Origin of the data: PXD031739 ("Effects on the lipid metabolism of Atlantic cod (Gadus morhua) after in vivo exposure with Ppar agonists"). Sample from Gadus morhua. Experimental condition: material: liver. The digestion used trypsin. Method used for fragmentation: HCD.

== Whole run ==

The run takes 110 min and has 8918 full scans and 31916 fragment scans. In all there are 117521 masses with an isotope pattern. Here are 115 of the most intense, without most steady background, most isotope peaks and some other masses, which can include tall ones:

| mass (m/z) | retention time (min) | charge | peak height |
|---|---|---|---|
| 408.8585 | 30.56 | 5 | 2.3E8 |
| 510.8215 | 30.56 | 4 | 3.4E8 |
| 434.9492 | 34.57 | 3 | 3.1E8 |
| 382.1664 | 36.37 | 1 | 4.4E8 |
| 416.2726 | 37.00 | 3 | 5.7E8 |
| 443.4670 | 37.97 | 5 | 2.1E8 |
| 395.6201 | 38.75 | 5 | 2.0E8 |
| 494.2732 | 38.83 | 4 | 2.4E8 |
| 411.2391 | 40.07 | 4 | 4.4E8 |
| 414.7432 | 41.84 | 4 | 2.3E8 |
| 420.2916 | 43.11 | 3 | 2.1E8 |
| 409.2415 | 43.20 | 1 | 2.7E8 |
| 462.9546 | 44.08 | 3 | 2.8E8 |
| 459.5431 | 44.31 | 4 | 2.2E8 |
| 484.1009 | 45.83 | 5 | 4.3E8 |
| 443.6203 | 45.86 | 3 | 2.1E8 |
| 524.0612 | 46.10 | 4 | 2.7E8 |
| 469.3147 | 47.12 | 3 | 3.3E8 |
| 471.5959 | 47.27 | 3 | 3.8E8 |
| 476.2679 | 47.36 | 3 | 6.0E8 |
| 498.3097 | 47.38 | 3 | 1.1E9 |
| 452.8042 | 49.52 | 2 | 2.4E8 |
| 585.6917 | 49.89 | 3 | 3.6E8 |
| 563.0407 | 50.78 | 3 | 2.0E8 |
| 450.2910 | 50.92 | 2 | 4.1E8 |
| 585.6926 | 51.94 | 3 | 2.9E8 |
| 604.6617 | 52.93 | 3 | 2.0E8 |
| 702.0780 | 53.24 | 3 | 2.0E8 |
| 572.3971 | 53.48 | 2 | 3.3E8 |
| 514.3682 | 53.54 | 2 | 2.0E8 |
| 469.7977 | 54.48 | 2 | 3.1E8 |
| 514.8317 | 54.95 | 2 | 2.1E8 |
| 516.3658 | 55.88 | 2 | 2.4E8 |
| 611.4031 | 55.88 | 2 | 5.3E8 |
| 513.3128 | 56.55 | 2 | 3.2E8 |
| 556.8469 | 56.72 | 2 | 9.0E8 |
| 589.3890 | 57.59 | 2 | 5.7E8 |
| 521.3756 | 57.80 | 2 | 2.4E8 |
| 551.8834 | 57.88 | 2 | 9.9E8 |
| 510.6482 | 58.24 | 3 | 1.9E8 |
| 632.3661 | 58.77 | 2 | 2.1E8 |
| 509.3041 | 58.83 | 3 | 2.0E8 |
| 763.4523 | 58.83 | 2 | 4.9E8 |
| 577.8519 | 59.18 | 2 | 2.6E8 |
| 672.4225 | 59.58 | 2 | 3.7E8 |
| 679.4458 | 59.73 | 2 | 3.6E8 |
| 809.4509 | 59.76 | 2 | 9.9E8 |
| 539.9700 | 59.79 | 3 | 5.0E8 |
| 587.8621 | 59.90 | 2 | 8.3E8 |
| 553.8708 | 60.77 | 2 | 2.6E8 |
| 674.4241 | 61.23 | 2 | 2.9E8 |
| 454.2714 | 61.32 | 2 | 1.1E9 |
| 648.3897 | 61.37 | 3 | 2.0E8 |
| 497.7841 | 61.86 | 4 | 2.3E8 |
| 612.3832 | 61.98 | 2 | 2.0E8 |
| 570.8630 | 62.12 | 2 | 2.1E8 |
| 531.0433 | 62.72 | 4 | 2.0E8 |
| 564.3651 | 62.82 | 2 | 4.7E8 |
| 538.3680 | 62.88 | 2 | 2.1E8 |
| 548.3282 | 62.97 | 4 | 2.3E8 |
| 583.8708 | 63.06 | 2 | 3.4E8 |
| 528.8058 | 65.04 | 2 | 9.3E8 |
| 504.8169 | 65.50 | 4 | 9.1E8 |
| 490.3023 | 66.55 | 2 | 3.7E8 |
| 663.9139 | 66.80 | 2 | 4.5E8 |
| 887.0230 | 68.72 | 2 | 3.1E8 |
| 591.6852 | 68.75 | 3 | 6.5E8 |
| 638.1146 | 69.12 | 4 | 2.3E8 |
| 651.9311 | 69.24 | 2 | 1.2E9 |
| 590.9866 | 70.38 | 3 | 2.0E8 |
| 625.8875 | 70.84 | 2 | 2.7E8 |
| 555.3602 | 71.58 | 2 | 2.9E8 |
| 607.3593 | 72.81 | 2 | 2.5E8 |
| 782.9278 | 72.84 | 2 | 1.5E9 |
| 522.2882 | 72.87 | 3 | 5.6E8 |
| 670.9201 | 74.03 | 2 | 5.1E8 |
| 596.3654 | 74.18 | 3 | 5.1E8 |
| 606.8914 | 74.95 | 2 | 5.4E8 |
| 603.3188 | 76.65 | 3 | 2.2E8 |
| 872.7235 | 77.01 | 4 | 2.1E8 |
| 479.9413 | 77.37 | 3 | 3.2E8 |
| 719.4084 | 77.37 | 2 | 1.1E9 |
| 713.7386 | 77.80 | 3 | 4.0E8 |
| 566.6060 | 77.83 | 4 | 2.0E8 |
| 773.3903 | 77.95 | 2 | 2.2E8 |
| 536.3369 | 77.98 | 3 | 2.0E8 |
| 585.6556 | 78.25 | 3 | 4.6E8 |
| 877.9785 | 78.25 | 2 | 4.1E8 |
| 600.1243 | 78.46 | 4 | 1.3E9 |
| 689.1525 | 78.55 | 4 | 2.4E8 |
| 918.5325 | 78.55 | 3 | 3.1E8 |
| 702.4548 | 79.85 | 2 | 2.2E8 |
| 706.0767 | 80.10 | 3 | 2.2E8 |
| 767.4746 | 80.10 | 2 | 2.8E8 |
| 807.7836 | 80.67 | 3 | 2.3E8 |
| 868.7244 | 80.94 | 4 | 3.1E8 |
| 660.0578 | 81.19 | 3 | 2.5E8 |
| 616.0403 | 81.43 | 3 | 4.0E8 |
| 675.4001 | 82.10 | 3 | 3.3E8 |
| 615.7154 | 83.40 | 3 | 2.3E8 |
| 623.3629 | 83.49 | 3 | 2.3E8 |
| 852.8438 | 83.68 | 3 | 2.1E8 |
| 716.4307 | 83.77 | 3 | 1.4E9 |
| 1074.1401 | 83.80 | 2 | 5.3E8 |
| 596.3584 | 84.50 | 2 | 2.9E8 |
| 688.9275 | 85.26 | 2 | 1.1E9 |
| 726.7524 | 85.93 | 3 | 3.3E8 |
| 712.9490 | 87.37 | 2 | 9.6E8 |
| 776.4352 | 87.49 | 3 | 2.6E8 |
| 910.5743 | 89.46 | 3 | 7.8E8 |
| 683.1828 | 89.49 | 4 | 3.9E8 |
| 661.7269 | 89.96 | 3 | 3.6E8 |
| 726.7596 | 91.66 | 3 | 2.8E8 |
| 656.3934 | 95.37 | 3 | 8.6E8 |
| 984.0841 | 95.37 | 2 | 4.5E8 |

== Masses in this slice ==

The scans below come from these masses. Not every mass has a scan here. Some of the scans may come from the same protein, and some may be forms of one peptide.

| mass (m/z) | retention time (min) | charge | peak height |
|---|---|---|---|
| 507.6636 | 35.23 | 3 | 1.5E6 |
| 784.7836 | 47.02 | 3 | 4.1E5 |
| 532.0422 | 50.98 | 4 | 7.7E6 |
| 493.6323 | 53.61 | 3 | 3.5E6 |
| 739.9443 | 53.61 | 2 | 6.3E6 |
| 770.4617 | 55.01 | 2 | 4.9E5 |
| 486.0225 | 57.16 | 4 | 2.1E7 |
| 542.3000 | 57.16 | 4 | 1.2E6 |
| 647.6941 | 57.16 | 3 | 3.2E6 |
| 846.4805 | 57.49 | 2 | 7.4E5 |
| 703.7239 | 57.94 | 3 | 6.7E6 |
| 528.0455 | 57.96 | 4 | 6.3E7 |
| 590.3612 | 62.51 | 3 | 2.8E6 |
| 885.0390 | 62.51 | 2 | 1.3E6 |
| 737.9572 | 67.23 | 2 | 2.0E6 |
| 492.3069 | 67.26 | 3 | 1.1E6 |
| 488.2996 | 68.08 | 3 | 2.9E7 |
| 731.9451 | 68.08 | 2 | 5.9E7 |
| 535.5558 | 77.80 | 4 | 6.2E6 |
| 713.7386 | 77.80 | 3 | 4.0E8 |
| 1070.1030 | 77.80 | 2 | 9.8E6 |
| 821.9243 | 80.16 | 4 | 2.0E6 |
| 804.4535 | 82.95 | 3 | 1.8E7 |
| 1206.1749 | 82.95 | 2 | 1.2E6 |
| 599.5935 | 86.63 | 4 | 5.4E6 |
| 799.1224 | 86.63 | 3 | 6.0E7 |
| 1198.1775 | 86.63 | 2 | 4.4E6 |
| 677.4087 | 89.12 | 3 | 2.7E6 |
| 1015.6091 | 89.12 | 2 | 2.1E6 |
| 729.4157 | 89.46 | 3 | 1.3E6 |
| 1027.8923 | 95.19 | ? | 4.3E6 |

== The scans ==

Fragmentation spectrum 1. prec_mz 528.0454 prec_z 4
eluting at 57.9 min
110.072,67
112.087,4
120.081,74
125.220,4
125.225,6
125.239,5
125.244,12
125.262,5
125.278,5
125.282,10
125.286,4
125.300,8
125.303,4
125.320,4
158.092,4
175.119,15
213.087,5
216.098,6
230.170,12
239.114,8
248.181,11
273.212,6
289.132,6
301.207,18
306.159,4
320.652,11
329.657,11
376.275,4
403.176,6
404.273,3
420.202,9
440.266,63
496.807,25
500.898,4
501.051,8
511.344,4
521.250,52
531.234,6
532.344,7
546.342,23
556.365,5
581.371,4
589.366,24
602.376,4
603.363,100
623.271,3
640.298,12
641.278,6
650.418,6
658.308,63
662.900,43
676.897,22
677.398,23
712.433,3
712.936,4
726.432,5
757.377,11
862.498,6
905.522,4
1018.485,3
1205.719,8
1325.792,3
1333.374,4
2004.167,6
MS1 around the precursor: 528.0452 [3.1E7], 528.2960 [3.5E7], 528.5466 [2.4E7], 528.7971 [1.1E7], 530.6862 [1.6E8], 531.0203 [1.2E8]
Peaks accounted for: 110.07 H immonium, 112.09 R-17 immonium, 120.08 F immonium, 158.09 y1-17, 175.12 y1, 213.09 int(PD), 216.10 int(TN), 230.17 whole tag, 239.11 int(HT), 273.21 a1, 289.13 y2-17, 301.21 b1, 306.16 y2, 320.65 y5-18^2+, 329.66 y5^2+, 403.18 y3-17, 420.20 y3, 440.27 b6^2+, 496.81 b7^2+, 511.34 b3, 521.25 y4, 546.34 b8^2+, 603.36 b9^2+, 640.30 y5-18, 641.28 y5-17, 650.42 b4-17, 658.31 y5, 676.90 b10^2+, 677.40 b10^2+ isotope, 726.43 b11^2+, 757.38 y6, 862.50 b6-17, 1018.49 y8, 1205.72 b9
Assignment: [TMT6plex]-APIRPDIVNFVHTNMR - 0.99

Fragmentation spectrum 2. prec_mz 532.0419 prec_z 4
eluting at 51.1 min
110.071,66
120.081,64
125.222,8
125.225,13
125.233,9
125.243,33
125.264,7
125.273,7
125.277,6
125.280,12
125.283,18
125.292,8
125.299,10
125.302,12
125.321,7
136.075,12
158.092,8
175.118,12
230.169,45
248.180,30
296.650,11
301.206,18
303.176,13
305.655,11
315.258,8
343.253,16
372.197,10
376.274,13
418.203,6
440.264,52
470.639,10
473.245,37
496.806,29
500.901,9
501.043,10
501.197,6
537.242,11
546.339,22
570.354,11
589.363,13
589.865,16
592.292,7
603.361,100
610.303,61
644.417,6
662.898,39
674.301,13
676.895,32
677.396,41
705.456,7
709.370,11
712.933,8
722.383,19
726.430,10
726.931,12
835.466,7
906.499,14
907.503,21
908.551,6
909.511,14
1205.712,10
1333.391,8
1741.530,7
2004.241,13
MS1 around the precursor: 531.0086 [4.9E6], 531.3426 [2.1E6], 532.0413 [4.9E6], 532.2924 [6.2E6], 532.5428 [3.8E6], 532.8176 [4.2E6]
Compared with scan 1, this peptide measures about 15.99 Da heavier. Shared peaks include that scan's b6^2+, b7^2+, b8^2+, b9, b9^2+, b10^2+, b11^2+ and y1. Shifted by that mass: scan 1's y4 to 537.24, y5 to 674.30.
Peaks accounted for: 110.07 H immonium, 120.08 F immonium, 158.09 y1-17, 175.12 y1, 230.17 whole tag, 301.21 b1, 372.20 y3-64, 440.26 b6^2+, 473.25 y4-64, 496.81 b7^2+, 537.24 y4, 546.34 b8^2+, 603.36 b9^2+, 610.30 y5-64, 674.30 y5, 676.90 b10^2+, 677.40 b10^2+ isotope, 709.37 y6-64, 726.43 b11^2+, 726.93 b11^2+ isotope, 1205.71 b9
Assignment: [TMT6plex]-APIRPDIVNFVHTNM[Oxidation]R - 0.99

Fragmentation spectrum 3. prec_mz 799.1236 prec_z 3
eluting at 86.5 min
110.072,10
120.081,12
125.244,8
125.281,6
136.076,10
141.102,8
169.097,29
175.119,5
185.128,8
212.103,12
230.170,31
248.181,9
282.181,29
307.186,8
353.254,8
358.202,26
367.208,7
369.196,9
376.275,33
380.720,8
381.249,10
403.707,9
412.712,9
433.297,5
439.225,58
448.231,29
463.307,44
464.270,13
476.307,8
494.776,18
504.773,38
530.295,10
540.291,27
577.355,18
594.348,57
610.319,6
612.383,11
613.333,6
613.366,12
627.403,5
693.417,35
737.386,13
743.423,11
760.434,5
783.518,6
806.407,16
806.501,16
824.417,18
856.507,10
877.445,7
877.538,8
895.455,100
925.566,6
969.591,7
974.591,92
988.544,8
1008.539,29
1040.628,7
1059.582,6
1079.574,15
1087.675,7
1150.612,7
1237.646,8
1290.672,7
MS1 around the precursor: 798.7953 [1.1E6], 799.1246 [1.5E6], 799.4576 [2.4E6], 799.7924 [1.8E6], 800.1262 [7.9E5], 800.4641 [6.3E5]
Peaks accounted for: 136.08 Y immonium, 141.10 int(PA-28), 169.10 int(PA), 185.13 int(AI), 230.17 whole tag, 282.18 int(ALP), 376.28 y1, 381.25 int(PALV), 463.31 y2, 464.27 b2, 577.36 b3, 594.35 y3, 693.42 y4, 737.39 b4, 806.41 b5-18, 806.50 y5, 824.42 b5, 877.45 b6-18, 877.54 y6, 895.46 b6, 974.59 y7, 1008.54 b7, 1079.57 b8, 1087.68 y8, 1150.61 b9, 1237.65 b10, 1290.67 b11-18
Assignment: [TMT6plex]-YAIC[Carbamidomethyl]SALAASALPALVMSK[TMT6plex] - 0.99

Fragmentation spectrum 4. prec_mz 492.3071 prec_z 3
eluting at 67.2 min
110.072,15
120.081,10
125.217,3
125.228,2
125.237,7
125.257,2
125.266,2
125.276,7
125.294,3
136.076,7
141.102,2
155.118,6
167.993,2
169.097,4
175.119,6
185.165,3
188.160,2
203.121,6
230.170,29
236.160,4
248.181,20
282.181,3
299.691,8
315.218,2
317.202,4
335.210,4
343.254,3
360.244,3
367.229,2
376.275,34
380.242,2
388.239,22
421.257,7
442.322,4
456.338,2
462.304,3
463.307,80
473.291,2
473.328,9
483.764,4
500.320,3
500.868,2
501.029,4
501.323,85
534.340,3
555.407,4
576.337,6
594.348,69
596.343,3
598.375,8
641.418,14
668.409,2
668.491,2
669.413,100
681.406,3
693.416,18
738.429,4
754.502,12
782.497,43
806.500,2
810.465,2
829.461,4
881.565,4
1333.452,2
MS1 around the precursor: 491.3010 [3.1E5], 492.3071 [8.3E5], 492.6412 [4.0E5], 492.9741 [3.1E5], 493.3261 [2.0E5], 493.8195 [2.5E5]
Relative to scan 3, the neutral mass is about 920.45 Da lighter. Recurring here: scan 3's y1, y2, y3, y4 and y5. Moved by the same mass: that scan's b10 to 317.20 (b1 here).
Peaks accounted for: 141.10 int(PA-28), 169.10 int(PA), 230.17 whole tag, 282.18 int(ALP), 317.20 b1, 360.24 a2, 376.28 y1, 388.24 b2, 463.31 y2, 473.33 a3, 501.32 b3, 576.34 y3-18, 594.35 y3, 598.38 b4, 641.42 a5, 669.41 b5, 693.42 y4, 754.50 a6, 782.50 b6, 806.50 y5, 881.57 b7
Assignment: [TMT6plex]-SALPALVMSK[TMT6plex] - 0.99

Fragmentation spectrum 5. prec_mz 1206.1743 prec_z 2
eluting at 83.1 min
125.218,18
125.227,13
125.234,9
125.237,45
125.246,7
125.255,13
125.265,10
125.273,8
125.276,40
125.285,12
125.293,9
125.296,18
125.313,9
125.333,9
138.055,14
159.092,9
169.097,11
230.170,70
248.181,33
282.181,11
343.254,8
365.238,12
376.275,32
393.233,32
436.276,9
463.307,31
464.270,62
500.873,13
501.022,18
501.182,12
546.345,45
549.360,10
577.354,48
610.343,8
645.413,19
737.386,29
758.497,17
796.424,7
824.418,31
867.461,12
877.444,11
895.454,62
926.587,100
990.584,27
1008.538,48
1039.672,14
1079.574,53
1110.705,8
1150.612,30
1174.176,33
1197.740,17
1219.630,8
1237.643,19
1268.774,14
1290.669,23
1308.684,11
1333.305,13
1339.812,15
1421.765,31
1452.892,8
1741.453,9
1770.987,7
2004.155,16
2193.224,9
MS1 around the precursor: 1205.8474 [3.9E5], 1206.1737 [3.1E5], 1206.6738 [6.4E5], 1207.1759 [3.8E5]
Compared with scan 3, this peptide measures about 15.99 Da heavier. The peaks in common include that scan's b5, b6, b7, b8, b9, b10, y1 and y2. Shifted by that mass: that scan's y3 to 610.34, y7 to 990.58.
Peaks accounted for: 169.10 int(PA), 230.17 whole tag, 282.18 int(ALP), 365.24 a1, 376.28 y1, 393.23 b1, 436.28 a2, 463.31 y2, 464.27 b2, 546.35 y3-64, 549.36 a3, 577.35 b3, 610.34 y3, 645.41 y4-64, 737.39 b4, 758.50 y5-64, 796.42 a5, 824.42 b5, 867.46 a6, 877.44 b6-18, 895.45 b6, 926.59 y7-64, 990.58 y7, 1008.54 b7, 1039.67 y8-64, 1079.57 b8, 1110.71 y9-64, 1150.61 b9, 1174.18 precursor-64^2+, 1197.74 y10-64, 1219.63 b10-18, 1237.64 b10, 1268.77 y11-64, 1290.67 b11-18, 1308.68 b11, 1339.81 y12-64, 1421.77 b12, 1452.89 y13-64, 1770.99 y16-64
Assignment: [TMT6plex]-YAIC[Carbamidomethyl]SALAASALPALVM[Oxidation]SK[TMT6plex] - 0.99

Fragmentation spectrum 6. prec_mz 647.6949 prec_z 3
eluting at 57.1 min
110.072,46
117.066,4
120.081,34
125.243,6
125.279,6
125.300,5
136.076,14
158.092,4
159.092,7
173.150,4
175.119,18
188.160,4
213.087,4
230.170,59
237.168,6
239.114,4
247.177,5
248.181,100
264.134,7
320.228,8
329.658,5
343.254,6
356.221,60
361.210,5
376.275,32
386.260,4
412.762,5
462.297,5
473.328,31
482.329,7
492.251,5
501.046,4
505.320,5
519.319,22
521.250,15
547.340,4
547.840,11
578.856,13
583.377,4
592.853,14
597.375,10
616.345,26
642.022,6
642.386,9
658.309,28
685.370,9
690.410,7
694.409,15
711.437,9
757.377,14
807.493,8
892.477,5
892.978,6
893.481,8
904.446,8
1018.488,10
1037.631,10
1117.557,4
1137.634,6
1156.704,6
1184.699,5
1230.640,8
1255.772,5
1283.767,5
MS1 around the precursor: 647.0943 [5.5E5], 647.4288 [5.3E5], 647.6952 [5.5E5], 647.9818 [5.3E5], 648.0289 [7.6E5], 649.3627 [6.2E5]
Against scan 1, this peptide measures about 168.09 Da lighter. Recurring here: that scan's y1, y4, y5, y5^2+, y6 and y8. Moved by the same mass, divided by the ion's charge: scan 1's b3 to 343.25 (b1 here), b6^2+ to 356.22 (b4^2+ here), b7^2+ to 412.76 (b5^2+ here), b8^2+ to 462.30 (b6^2+ here), b9 to 1037.63 (b7 here).
Peaks accounted for: 110.07 H immonium, 120.08 F immonium, 158.09 y1-17, 175.12 y1, 213.09 int(PD), 230.17 whole tag, 239.11 int(HT), 329.66 y5^2+, 343.25 b1, 356.22 b4^2+, 412.76 b5^2+, 462.30 b6^2+, 482.33 b2-17, 519.32 b7^2+, 521.25 y4, 592.85 b8^2+, 642.02 precursor-17^3+, 642.39 b9^2+, 658.31 y5, 694.41 b4-17, 711.44 b4, 757.38 y6, 807.49 b5-17, 904.45 y7, 1018.49 y8, 1037.63 b7, 1117.56 y9, 1156.70 a8, 1184.70 b8, 1230.64 y10, 1255.77 a9, 1283.77 b9
Assignment: [TMT6plex]-IRPDIVNFVHTNMR - 0.99

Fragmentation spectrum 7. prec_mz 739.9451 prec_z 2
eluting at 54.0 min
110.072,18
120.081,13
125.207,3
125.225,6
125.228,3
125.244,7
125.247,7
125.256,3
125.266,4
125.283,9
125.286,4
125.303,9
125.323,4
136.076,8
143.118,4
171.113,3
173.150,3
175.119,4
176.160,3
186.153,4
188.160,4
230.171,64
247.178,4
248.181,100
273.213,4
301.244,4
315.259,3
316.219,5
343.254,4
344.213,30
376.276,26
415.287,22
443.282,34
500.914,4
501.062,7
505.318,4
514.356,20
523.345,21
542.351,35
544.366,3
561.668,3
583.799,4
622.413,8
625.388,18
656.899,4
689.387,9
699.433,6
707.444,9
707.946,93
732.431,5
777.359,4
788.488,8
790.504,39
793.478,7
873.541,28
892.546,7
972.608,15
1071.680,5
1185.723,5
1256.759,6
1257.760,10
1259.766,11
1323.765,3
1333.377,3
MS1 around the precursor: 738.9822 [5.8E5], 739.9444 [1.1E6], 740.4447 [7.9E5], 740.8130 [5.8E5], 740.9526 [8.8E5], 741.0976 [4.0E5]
Peaks accounted for: 120.08 F immonium, 230.17 whole tag, 316.22 a1, 344.21 b1, 376.28 y1, 415.29 a2, 443.28 b2, 514.36 a3, 523.35 y2, 542.35 b3, 622.41 y3, 625.39 b4-64, 689.39 b4, 707.95 precursor-64^2+, 790.50 y5, 793.48 b6-64, 873.54 y6-64, 892.55 b7-64, 972.61 y7-64, 1071.68 y8-64
Assignment: [TMT6plex]-NVVM[Oxidation]PAVFK[TMT6plex] - 0.99

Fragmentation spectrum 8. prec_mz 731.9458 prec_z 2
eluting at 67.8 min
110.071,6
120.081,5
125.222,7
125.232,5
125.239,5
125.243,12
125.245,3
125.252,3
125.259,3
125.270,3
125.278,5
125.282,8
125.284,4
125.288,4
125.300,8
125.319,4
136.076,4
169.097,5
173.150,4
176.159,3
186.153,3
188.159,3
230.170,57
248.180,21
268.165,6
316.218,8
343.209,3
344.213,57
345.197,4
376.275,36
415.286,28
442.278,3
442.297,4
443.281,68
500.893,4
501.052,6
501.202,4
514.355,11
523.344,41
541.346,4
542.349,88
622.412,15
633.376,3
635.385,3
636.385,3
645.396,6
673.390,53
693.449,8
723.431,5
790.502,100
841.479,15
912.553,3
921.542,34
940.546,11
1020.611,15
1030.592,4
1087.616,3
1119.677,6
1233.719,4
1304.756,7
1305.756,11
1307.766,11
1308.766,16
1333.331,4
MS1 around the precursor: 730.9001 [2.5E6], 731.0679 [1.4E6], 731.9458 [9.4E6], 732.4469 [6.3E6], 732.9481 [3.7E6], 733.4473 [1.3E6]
Against scan 7, the neutral mass is about 16.00 Da lighter. The peaks in common include that scan's b1, b2, b3, y1, y2, y3 and y5. Shifted by that mass: scan 7's b4 to 673.39.
Peaks accounted for: 120.08 F immonium, 169.10 int(PA), 230.17 whole tag, 268.17 int(PAV), 316.22 a1, 344.21 b1, 376.28 y1, 415.29 a2, 443.28 b2, 514.36 a3, 523.34 y2, 542.35 b3, 622.41 y3, 645.40 a4, 673.39 b4, 693.45 y4, 723.43 precursor-17^2+, 790.50 y5, 841.48 b6, 912.55 a7, 921.54 y6, 940.55 b7, 1020.61 y7, 1087.62 b8, 1119.68 y8
Assignment: [TMT6plex]-NVVMPAVFK[TMT6plex] - 0.99

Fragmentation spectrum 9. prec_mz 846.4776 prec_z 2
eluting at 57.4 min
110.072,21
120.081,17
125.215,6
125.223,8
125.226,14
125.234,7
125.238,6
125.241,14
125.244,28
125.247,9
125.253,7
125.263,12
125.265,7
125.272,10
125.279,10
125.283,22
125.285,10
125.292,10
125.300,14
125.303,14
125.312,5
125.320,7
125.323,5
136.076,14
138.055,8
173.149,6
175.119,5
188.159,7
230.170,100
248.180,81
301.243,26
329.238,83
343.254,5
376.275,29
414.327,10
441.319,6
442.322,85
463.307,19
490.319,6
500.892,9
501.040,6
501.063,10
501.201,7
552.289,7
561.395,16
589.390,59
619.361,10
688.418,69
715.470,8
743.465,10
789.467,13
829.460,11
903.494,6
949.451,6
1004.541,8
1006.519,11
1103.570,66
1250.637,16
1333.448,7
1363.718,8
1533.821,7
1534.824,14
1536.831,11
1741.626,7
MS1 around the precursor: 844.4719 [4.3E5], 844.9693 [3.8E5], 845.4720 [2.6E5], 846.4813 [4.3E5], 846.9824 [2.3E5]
Peaks accounted for: 120.08 F immonium, 230.17 whole tag, 301.24 a1, 329.24 b1, 376.28 y1, 414.33 a2, 442.32 b2, 463.31 y2, 552.29 y8^2+, 561.40 a3, 589.39 b3, 688.42 y4, 715.47 a5, 743.47 b5, 789.47 y5, 903.49 b6, 1004.54 b7, 1006.52 y7, 1103.57 y8, 1250.64 y9, 1363.72 y10
Assignment: [TMT6plex]-VLFPGC[Carbamidomethyl]TPQSK[TMT6plex] - 0.99

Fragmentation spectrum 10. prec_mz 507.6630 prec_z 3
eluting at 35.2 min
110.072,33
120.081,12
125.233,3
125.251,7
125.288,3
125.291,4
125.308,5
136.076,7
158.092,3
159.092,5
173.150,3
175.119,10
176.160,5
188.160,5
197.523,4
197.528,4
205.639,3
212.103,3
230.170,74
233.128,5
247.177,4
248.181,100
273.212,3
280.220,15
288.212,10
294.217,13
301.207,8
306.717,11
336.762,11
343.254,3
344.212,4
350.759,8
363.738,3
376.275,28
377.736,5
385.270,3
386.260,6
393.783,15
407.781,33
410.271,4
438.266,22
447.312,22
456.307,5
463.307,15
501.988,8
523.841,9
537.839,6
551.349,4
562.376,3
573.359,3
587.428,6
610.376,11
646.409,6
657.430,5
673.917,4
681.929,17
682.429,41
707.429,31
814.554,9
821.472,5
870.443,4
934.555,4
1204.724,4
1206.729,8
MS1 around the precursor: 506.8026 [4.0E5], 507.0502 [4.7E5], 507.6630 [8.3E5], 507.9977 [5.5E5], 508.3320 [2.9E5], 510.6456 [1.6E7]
Peaks accounted for: 136.08 Y immonium, 230.17 whole tag, 294.22 b1^2+, 350.76 b2^2+, 376.28 y1, 407.78 b3^2+, 447.31 y2, 456.31 b4^2+, 501.99 precursor-17^3+, 537.84 b5^2+, 573.36 b6^2+, 587.43 b1, 610.38 y3, 707.43 y4, 814.55 b3, 821.47 y5, 934.56 y6
Assignment: [TMT6plex]-K[TMT6plex]LNPYAK[TMT6plex] - 0.99

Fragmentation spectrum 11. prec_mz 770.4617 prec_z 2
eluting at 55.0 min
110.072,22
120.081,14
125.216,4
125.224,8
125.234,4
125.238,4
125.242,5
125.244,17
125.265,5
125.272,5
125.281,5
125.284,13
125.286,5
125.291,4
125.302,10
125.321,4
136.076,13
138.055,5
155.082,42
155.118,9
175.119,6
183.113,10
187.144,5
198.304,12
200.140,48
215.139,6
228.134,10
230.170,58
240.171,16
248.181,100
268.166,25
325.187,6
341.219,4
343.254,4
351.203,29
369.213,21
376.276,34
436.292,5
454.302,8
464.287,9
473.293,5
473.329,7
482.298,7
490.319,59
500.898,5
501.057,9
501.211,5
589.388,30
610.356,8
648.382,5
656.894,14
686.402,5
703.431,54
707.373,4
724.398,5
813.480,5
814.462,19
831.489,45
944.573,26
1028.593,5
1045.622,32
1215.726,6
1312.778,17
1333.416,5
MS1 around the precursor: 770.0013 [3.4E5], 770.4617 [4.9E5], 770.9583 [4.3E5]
Peaks accounted for: 155.08 int(PG), 187.14 int(IT-28), 200.14 a2, 215.14 int(IT), 228.13 b2, 230.17 whole tag, 268.17 int(IPG), 325.19 b3, 369.21 int(PGIT), 376.28 y1, 473.29 y2-17, 482.30 int(PGITL), 490.32 y2, 589.39 y3, 610.36 int(PGITLQ), 648.38 y10-17^2+, 656.89 y10^2+, 686.40 y4-17, 703.43 y4, 814.46 y5-17, 831.49 y5, 944.57 y6, 1028.59 y7-17, 1045.62 y7, 1215.73 y9, 1312.78 y10
Assignment: NIPGITLQNVNK[TMT6plex] - 0.90

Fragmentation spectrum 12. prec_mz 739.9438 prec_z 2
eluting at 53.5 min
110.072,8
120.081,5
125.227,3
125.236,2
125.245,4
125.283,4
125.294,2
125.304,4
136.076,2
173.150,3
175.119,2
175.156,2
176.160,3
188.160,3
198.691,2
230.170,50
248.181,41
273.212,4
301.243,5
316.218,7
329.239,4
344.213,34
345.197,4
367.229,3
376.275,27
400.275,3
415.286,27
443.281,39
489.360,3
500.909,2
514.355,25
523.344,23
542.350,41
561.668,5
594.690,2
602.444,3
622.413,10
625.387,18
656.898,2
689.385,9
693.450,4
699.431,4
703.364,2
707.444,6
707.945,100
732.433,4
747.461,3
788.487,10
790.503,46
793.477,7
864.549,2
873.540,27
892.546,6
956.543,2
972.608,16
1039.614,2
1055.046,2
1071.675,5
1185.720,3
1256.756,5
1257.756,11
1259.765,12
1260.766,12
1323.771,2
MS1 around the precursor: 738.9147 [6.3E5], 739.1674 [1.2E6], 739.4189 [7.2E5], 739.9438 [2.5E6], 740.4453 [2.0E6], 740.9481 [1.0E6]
Same precursor as scan 7. Recurring here: that scan's b1, b2, b3, b4, y1, y2, y3 and y5.
Peaks accounted for: 120.08 F immonium, 230.17 whole tag, 316.22 a1, 344.21 b1, 376.28 y1, 415.29 a2, 443.28 b2, 514.36 a3, 523.34 y2, 542.35 b3, 622.41 y3, 625.39 b4-64, 689.39 b4, 693.45 y4, 707.95 precursor-64^2+, 790.50 y5, 793.48 b6-64, 873.54 y6-64, 892.55 b7-64, 956.54 b7, 972.61 y7-64, 1039.61 b8-64, 1071.68 y8-64
Assignment: [TMT6plex]-NVVM[Oxidation]PAVFK[TMT6plex] - 0.99

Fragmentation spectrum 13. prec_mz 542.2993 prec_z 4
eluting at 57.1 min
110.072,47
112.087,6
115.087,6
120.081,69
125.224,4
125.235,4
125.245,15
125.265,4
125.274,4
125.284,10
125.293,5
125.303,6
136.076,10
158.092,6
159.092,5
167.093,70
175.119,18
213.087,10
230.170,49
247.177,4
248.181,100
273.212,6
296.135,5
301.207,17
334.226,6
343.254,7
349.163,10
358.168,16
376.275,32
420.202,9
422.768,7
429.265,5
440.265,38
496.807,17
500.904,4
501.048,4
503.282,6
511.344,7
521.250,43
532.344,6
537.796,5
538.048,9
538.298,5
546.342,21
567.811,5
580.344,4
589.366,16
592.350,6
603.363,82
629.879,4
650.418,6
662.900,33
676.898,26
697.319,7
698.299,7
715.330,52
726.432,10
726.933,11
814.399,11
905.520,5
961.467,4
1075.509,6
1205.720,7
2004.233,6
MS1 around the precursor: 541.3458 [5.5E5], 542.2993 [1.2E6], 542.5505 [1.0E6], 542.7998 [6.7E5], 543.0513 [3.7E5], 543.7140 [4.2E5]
Compared with scan 1, the neutral mass is about 57.02 Da heavier. Shared peaks include scan 1's b8^2+, b9, b9^2+, b10^2+, b11^2+, y1, y3 and y4. Moved by the same mass, divided by the ion's charge: that scan's y5 to 715.33, y5^2+ to 358.17, y6 to 814.40, y8 to 1075.51.
Peaks accounted for: 110.07 H immonium, 112.09 R-17 immonium, 120.08 F immonium, 158.09 y1-17, 175.12 y1, 213.09 int(PD), 230.17 whole tag, 273.21 a1, 296.14 int(H[Carbamidomethyl]T), 301.21 b1, 334.23 b4^2+, 349.16 y5-18^2+, 358.17 y5^2+, 420.20 y3, 440.27 b6^2+, 496.81 b7^2+, 511.34 b3, 521.25 y4, 537.80 precursor-18^4+, 538.05 precursor-17^4+, 538.30 precursor-17^4+ isotope, 546.34 b8^2+, 603.36 b9^2+, 650.42 b4-17, 676.90 b10^2+, 697.32 y5-18, 698.30 y5-17, 715.33 y5, 726.43 b11^2+, 726.93 b11^2+ isotope, 814.40 y6, 961.47 y7, 1075.51 y8, 1205.72 b9
Assignment: [TMT6plex]-APIRPDIVNFVH[Carbamidomethyl]TNMR - 0.90

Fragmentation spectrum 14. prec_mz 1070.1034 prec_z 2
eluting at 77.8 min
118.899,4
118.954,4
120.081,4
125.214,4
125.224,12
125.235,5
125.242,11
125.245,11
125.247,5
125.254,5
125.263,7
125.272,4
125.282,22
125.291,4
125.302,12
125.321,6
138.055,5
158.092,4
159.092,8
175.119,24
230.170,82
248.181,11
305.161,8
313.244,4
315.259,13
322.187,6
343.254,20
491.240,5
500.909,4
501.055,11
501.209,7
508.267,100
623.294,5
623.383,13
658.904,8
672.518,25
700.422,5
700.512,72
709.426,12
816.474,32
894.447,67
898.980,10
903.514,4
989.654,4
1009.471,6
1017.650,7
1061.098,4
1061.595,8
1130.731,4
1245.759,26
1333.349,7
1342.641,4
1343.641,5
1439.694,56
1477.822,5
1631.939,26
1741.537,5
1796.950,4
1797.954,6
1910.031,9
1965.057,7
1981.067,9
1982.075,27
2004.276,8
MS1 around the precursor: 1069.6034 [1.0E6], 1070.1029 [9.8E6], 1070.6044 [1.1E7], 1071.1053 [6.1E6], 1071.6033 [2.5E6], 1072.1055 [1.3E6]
Peaks accounted for: 120.08 F immonium, 158.09 y1-17, 159.09 W immonium, 175.12 y1, 230.17 whole tag, 305.16 y2-17, 315.26 a1, 322.19 y2, 343.25 b1, 491.24 y3-17, 508.27 y3, 623.29 y4, 623.38 b7^2+, 658.90 b8^2+, 672.52 a2, 700.42 b9-18^2+, 700.51 b2, 709.43 b9^2+, 816.47 b11^2+, 894.45 y7, 898.98 y13^2+, 989.65 a5, 1009.47 y8, 1017.65 b5, 1061.10 precursor-18^2+, 1061.60 precursor-17^2+, 1130.73 b6, 1245.76 b7, 1342.64 y11, 1343.64 y11 isotope, 1439.69 y12, 1631.94 b11, 1796.95 y13, 1797.95 y13 isotope
Assignment: [TMT6plex]-LK[TMT6plex]PGYLDATVDWFR - 0.99

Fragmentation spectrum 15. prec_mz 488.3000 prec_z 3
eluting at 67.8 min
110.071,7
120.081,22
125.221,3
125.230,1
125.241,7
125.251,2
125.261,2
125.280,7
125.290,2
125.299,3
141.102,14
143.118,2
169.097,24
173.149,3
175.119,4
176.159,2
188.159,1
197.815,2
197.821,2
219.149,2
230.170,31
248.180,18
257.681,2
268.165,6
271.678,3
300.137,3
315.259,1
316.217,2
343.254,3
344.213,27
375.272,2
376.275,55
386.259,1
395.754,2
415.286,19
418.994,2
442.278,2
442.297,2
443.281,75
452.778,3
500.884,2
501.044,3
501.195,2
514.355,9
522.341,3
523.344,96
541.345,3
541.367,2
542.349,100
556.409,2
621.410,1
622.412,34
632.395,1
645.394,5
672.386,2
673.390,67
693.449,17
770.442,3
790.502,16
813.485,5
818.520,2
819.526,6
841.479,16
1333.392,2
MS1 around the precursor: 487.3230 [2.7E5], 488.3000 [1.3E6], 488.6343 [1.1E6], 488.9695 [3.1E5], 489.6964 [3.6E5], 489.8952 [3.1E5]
The same neutral mass as scan 8, at another charge and at about the same time. The peaks in common include that scan's b3, b4, b6, y1, y2, y3, y4 and y5.
Peaks accounted for: 120.08 F immonium, 141.10 int(PA-28), 169.10 int(PA), 230.17 whole tag, 268.17 int(PAV), 300.14 int(MPA), 316.22 a1, 344.21 b1, 376.28 y1, 395.75 y5^2+, 415.29 a2, 443.28 b2, 514.36 a3, 523.34 y2, 542.35 b3, 622.41 y3, 645.39 a4, 673.39 b4, 693.45 y4, 770.44 b5, 790.50 y5, 813.49 a6, 841.48 b6
Assignment: [TMT6plex]-NVVMPAVFK[TMT6plex] - 0.99

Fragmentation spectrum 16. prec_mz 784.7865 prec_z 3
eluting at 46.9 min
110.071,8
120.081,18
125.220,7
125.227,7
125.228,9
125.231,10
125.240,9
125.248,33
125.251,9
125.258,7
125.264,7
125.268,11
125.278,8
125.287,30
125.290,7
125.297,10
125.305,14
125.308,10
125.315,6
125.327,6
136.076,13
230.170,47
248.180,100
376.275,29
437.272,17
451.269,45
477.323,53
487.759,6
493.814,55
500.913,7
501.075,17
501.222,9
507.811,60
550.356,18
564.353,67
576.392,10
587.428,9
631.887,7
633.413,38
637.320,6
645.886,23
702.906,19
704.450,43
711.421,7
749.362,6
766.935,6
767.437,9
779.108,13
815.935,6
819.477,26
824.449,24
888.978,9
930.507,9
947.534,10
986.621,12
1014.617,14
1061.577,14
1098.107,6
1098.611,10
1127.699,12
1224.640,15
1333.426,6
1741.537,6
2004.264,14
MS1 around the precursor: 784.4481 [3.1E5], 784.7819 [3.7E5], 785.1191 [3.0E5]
Peaks accounted for: 136.08 Y immonium, 230.17 whole tag, 376.28 y1, 451.27 b4^2+, 477.32 y2, 507.81 b5^2+, 564.35 b6^2+, 576.39 y3, 587.43 b1, 633.41 y4, 645.89 b7^2+, 702.91 b8^2+, 704.45 y5, 766.94 b9^2+, 767.44 b9^2+ isotope, 815.94 b10-17^2+, 819.48 y6, 824.45 b10^2+, 930.51 y7-17, 947.53 y7, 986.62 a5, 1014.62 b5, 1061.58 y8, 1127.70 b6, 1224.64 y9
Assignment: [TMT6plex]-K[TMT6plex]GPC[Carbamidomethyl]IIYNQDAGVTK[TMT6plex] as its M+1 isotope - 0.99

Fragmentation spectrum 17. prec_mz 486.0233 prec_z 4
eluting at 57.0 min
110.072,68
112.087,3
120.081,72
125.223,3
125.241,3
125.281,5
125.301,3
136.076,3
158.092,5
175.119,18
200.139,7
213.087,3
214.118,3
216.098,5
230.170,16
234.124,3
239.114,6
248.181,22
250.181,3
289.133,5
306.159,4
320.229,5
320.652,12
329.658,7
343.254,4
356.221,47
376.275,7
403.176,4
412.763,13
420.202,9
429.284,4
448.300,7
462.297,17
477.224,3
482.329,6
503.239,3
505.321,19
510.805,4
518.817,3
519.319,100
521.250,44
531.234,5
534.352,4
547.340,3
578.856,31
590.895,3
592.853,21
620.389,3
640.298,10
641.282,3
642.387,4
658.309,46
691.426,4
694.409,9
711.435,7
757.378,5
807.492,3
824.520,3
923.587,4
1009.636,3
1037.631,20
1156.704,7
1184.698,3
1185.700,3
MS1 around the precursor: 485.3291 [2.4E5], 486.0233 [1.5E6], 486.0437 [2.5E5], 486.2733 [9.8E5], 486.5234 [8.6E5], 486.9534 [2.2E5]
Same neutral mass as scan 6, at another charge and at about the same time. The peaks in common include that scan's b8, b8^2+, b9^2+, y1, y4, y5, y5^2+ and y6.
Peaks accounted for: 110.07 H immonium, 112.09 R-17 immonium, 120.08 F immonium, 158.09 y1-17, 175.12 y1, 213.09 int(PD), 214.12 int(VN), 216.10 int(TN), 230.17 whole tag, 239.11 int(HT), 250.18 b2^2+, 289.13 y2-17, 306.16 y2, 320.65 y5-18^2+, 329.66 y5^2+, 343.25 b1, 356.22 b4^2+, 403.18 y3-17, 412.76 b5^2+, 420.20 y3, 462.30 b6^2+, 482.33 b2-17, 503.24 y4-18, 510.81 b7-17^2+, 519.32 b7^2+, 521.25 y4, 592.85 b8^2+, 640.30 y5-18, 641.28 y5-17, 642.39 b9^2+, 658.31 y5, 694.41 b4-17, 711.44 b4, 757.38 y6, 807.49 b5-17, 824.52 b5, 923.59 b6, 1009.64 a7, 1037.63 b7, 1156.70 a8, 1184.70 b8, 1185.70 b8 isotope
Assignment: [TMT6plex]-IRPDIVNFVHTNMR - 0.99

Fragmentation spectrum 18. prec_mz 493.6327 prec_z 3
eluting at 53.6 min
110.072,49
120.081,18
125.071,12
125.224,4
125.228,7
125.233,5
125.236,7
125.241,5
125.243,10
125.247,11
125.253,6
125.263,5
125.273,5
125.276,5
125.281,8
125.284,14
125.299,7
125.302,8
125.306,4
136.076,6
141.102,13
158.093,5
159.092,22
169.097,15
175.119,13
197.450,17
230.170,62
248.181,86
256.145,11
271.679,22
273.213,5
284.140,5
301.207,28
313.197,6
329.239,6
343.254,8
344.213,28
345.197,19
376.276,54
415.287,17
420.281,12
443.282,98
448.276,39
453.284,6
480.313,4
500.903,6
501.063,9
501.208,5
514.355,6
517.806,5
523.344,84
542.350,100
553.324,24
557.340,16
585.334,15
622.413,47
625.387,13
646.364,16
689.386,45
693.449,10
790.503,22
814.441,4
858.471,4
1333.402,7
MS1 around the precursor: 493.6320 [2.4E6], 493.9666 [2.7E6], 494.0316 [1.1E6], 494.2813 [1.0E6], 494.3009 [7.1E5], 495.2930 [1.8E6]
Same neutral mass as scan 7, in a different charge state and at about the same time. Shared peaks include that scan's b1, b2, b3, b4, y1, y2, y3 and y5.
Peaks accounted for: 120.08 F immonium, 141.10 int(PA-28), 169.10 int(PA), 230.17 whole tag, 344.21 b1, 376.28 y1, 415.29 a2, 443.28 b2, 514.36 a3, 523.34 y2, 542.35 b3, 622.41 y3, 625.39 b4-64, 689.39 b4, 693.45 y4, 790.50 y5
Assignment: [TMT6plex]-NVVM[Oxidation]PAVFK[TMT6plex] - 0.99

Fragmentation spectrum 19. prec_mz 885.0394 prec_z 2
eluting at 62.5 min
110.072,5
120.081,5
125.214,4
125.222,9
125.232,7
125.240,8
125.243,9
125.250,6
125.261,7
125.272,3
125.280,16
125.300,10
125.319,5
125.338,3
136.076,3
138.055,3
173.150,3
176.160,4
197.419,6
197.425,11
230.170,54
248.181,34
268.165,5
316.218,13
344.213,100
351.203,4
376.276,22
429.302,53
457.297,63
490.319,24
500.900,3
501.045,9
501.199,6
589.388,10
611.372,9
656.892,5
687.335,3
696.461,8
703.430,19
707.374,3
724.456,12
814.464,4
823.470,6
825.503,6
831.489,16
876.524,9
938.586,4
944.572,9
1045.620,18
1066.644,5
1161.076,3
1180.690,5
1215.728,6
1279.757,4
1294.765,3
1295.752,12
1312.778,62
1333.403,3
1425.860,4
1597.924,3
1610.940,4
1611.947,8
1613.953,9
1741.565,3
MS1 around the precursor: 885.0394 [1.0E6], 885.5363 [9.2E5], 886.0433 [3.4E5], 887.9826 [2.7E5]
Compared with scan 11, this peptide measures about 229.16 Da heavier. Recurring here: scan 11's y3, y4, y5, y6, y7, y9, y10 and y10^2+. Shifted by that mass: that scan's b2 to 457.30.
Peaks accounted for: 230.17 whole tag, 268.17 int(IPG), 316.22 a1, 344.21 b1, 376.28 y1, 429.30 a2, 457.30 b2, 490.32 y2, 589.39 y3, 611.37 b4, 656.89 y10^2+, 696.46 a5, 703.43 y4, 724.46 b5, 814.46 y5-17, 825.50 b6, 831.49 y5, 876.52 precursor-17^2+, 938.59 b7, 944.57 y6, 1045.62 y7, 1066.64 b8, 1180.69 b9, 1215.73 y9, 1279.76 b10, 1294.77 y10-18, 1295.75 y10-17, 1312.78 y10, 1425.86 y11
Assignment: [TMT6plex]-NIPGITLQNVNK[TMT6plex] - 0.99

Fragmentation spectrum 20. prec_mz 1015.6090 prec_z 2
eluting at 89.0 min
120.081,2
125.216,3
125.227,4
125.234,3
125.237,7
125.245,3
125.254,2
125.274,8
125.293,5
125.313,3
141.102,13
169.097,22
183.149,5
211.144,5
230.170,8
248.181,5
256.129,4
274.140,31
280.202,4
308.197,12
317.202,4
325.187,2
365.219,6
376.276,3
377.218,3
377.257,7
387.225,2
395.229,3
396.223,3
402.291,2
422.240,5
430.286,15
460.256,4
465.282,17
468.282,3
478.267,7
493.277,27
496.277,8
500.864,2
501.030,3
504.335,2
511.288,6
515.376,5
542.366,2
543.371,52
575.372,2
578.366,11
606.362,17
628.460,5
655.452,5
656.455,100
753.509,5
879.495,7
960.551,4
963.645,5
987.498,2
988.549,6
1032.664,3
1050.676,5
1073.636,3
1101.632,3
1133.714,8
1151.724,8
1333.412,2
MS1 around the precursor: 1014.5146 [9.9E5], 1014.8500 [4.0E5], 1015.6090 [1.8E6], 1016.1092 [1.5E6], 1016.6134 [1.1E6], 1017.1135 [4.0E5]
Peaks accounted for: 141.10 int(PA-28), 169.10 int(PA), 183.15 int(LP-28), 211.14 int(LP), 230.17 whole tag, 256.13 y3-18, 274.14 y3, 308.20 int(LPP), 317.20 b1, 325.19 int(PIGG), 365.22 int(PPIG), 387.23 y4, 395.23 int(PPLS), 396.22 int(PIGGA), 402.29 a2, 422.24 int(PPIGG), 430.29 b2, 493.28 int(PPIGGA), 496.28 int(PPLST), 515.38 a3, 543.37 b3, 628.46 a4, 656.46 b4, 753.51 b5, 879.50 y10, 963.65 b7, 1032.66 b8-18, 1050.68 b8, 1133.71 b9-18, 1151.72 b9
Assignment: [TMT6plex]-SLLLPPLSTPPIGGAIPAS - 0.99

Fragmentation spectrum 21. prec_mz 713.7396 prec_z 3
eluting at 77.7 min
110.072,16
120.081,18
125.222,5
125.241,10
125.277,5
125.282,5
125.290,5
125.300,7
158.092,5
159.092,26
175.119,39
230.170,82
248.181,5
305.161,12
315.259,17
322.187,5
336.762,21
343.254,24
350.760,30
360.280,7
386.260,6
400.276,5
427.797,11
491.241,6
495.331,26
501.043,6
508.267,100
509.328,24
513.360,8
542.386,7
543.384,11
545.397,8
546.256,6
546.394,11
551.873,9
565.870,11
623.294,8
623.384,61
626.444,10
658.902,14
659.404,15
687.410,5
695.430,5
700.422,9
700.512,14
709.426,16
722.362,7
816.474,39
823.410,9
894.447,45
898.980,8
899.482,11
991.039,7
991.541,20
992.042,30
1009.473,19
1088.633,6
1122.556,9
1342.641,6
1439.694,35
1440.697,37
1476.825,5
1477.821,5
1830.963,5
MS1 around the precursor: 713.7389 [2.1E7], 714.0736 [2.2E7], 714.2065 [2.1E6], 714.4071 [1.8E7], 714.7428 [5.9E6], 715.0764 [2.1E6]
The same neutral mass as scan 14, at another charge and at about the same time. The peaks in common include scan 14's y2, y3, y4, y7, y8, y11, y12 and y13^2+.
Peaks accounted for: 120.08 F immonium, 158.09 y1-17, 159.09 W immonium, 175.12 y1, 230.17 whole tag, 305.16 y2-17, 315.26 a1, 322.19 y2, 343.25 b1, 350.76 b2^2+, 427.80 b4^2+, 491.24 y3-17, 508.27 y3, 509.33 b5^2+, 546.26 int(PGYLD), 565.87 b6^2+, 623.29 y4, 623.38 b7^2+, 658.90 b8^2+, 659.40 b8^2+ isotope, 700.42 b9-18^2+, 700.51 b2, 709.43 b9^2+, 722.36 y5, 816.47 b11^2+, 823.41 y6, 894.45 y7, 898.98 y13^2+, 899.48 y13^2+ isotope, 1009.47 y8, 1122.56 y9, 1342.64 y11, 1439.69 y12, 1440.70 y12 isotope
Assignment: [TMT6plex]-LK[TMT6plex]PGYLDATVDWFR - 0.99

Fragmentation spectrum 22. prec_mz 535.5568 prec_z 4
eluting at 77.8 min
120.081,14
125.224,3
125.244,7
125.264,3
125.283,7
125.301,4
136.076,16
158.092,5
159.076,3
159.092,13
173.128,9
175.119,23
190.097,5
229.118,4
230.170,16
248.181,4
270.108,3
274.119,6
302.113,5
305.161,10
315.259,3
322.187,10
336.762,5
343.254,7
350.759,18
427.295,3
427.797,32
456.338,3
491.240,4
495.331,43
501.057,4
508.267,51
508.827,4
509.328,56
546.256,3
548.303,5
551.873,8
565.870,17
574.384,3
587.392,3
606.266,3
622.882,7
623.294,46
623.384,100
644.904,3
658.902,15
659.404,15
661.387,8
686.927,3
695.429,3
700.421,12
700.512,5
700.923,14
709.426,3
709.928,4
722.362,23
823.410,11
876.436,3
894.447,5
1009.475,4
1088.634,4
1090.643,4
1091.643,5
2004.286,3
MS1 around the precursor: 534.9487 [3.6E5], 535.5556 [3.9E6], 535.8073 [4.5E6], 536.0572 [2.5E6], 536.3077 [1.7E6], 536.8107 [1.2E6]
The same neutral mass as scan 21, at another charge and at about the same time. Shared peaks include that scan's y1, y2, y3, y4, y5, y6, y7 and y8.
Peaks accounted for: 120.08 F immonium, 136.08 Y immonium, 158.09 y1-17, 159.09 W immonium, 175.12 y1, 229.12 int(LD), 230.17 whole tag, 274.12 int(DW-28), 302.11 int(DW), 305.16 y2-17, 315.26 a1, 322.19 y2, 343.25 b1, 350.76 b2^2+, 427.80 b4^2+, 491.24 y3-17, 508.27 y3, 509.33 b5^2+, 546.26 int(PGYLD), 565.87 b6^2+, 606.27 y4-17, 623.29 y4, 623.38 b7^2+, 658.90 b8^2+, 659.40 b8^2+ isotope, 700.42 b9-18^2+, 700.51 b2, 700.92 b9-18^2+ isotope, 709.43 b9^2+, 709.93 b9^2+ isotope, 722.36 y5, 823.41 y6, 876.44 y7-18, 894.45 y7, 1009.48 y8
Assignment: [TMT6plex]-LK[TMT6plex]PGYLDATVDWFR - 0.99

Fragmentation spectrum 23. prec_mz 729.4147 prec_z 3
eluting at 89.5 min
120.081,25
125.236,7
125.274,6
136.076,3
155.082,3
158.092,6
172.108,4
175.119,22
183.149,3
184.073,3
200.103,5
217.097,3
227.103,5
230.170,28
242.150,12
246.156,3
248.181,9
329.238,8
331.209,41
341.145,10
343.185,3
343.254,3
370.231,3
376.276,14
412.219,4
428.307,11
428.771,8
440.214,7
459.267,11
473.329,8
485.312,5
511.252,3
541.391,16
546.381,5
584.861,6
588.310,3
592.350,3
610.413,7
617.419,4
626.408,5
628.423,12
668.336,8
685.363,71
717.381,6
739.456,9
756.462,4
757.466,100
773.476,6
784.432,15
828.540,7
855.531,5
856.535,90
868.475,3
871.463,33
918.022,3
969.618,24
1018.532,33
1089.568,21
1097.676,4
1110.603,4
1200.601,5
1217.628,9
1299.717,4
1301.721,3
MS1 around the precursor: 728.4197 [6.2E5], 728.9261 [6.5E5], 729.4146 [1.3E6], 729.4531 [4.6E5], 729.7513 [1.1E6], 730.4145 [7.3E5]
Peaks accounted for: 120.08 F immonium, 158.09 y1-17, 172.11 int(QA-28), 175.12 y1, 200.10 int(QA), 227.10 int(PE), 230.17 whole tag, 242.15 int(IQ), 246.16 y2, 329.24 b1, 341.15 int(PEN), 343.19 y6^2+, 428.31 b2, 440.21 int(VPEN), 459.27 y4, 511.25 int(PENVA), 541.39 b3, 588.31 y5, 610.41 b4-18, 628.42 b4, 668.34 y6-17, 685.36 y6, 739.46 b5-18, 757.47 b5, 784.43 y7, 828.54 a6, 856.54 b6, 871.46 y8, 969.62 b7, 1018.53 y9, 1089.57 y10, 1097.68 b8, 1200.60 y11-17, 1217.63 y11
Assignment: [TMT6plex]-VVLSEVIQAFSVPENVAR - 0.99

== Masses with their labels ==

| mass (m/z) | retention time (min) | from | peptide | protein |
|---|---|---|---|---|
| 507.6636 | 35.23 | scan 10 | [TMT6plex]-K[TMT6plex]LNPYAK[TMT6plex] | RPL4 |
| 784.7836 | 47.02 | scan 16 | [TMT6plex]-K[TMT6plex]GPC[Carbamidomethyl]IIYNQDAGVTK[TMT6plex] as its M+1 isotope | RPL4 |
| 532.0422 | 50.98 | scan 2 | [TMT6plex]-APIRPDIVNFVHTNM[Oxidation]R | RPL4 |
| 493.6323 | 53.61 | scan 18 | [TMT6plex]-NVVM[Oxidation]PAVFK[TMT6plex] | RPL4 |
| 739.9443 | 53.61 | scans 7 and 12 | [TMT6plex]-NVVM[Oxidation]PAVFK[TMT6plex] | RPL4 |
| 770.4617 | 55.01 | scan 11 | NIPGITLQNVNK[TMT6plex] | RPL4 |
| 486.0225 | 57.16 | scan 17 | [TMT6plex]-IRPDIVNFVHTNMR | RPL4 |
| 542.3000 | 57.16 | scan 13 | [TMT6plex]-APIRPDIVNFVH[Carbamidomethyl]TNMR | RPL4 |
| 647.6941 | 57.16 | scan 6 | [TMT6plex]-IRPDIVNFVHTNMR | RPL4 |
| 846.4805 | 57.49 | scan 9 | [TMT6plex]-VLFPGC[Carbamidomethyl]TPQSK[TMT6plex] | map1sa |
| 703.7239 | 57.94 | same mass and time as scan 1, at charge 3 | [TMT6plex]-APIRPDIVNFVHTNMR | RPL4 |
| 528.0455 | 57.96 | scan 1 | [TMT6plex]-APIRPDIVNFVHTNMR | RPL4 |
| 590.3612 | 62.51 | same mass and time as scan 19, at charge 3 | [TMT6plex]-NIPGITLQNVNK[TMT6plex] | RPL4 |
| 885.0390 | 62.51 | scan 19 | [TMT6plex]-NIPGITLQNVNK[TMT6plex] | RPL4 |
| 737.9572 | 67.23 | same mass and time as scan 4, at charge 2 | [TMT6plex]-SALPALVMSK[TMT6plex] | RPL4 |
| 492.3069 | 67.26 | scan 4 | [TMT6plex]-SALPALVMSK[TMT6plex] | RPL4 |
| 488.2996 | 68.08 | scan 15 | [TMT6plex]-NVVMPAVFK[TMT6plex] | RPL4 |
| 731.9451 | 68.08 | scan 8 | [TMT6plex]-NVVMPAVFK[TMT6plex] | RPL4 |
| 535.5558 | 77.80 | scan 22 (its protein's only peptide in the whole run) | [TMT6plex]-LK[TMT6plex]PGYLDATVDWFR | inorganic diphosphatase (A0A8C4ZGG8) (rests on one peptide) |
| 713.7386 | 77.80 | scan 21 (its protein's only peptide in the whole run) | [TMT6plex]-LK[TMT6plex]PGYLDATVDWFR | inorganic diphosphatase (A0A8C4ZGG8) (rests on one peptide) |
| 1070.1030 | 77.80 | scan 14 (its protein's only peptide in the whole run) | [TMT6plex]-LK[TMT6plex]PGYLDATVDWFR | inorganic diphosphatase (A0A8C4ZGG8) (rests on one peptide) |
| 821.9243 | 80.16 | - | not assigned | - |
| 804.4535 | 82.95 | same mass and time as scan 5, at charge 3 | [TMT6plex]-YAIC[Carbamidomethyl]SALAASALPALVM[Oxidation]SK[TMT6plex] | RPL4 |
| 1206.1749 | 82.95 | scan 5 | [TMT6plex]-YAIC[Carbamidomethyl]SALAASALPALVM[Oxidation]SK[TMT6plex] | RPL4 |
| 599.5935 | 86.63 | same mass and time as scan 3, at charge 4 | [TMT6plex]-YAIC[Carbamidomethyl]SALAASALPALVMSK[TMT6plex] | RPL4 |
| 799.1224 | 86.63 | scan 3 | [TMT6plex]-YAIC[Carbamidomethyl]SALAASALPALVMSK[TMT6plex] | RPL4 |
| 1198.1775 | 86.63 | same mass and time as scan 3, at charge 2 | [TMT6plex]-YAIC[Carbamidomethyl]SALAASALPALVMSK[TMT6plex] | RPL4 |
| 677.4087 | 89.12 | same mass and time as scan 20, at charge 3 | [TMT6plex]-SLLLPPLSTPPIGGAIPAS | grcc10 |
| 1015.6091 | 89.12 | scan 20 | [TMT6plex]-SLLLPPLSTPPIGGAIPAS | grcc10 |
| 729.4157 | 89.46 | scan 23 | [TMT6plex]-VVLSEVIQAFSVPENVAR | grcc10 |
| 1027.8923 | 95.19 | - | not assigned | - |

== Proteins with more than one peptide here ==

- Scans 1, 2, 3, 4, 5, 6, 7, 8, 10, 11, 12, 13, 15, 16, 17, 18 and 19: 8 peptides of Ribosomal protein L4 (RPL4, A0A8C4Z9R6). These scans cover residues 28-52, 129-147, 212-226, 230-241 and 334-340 of its 390 residues.
- Scans 20 and 23: 2 peptides of Protein C10 (grcc10, A0A8C4Z301). These scans cover residues 18-35 and 104-122 of its 122 residues.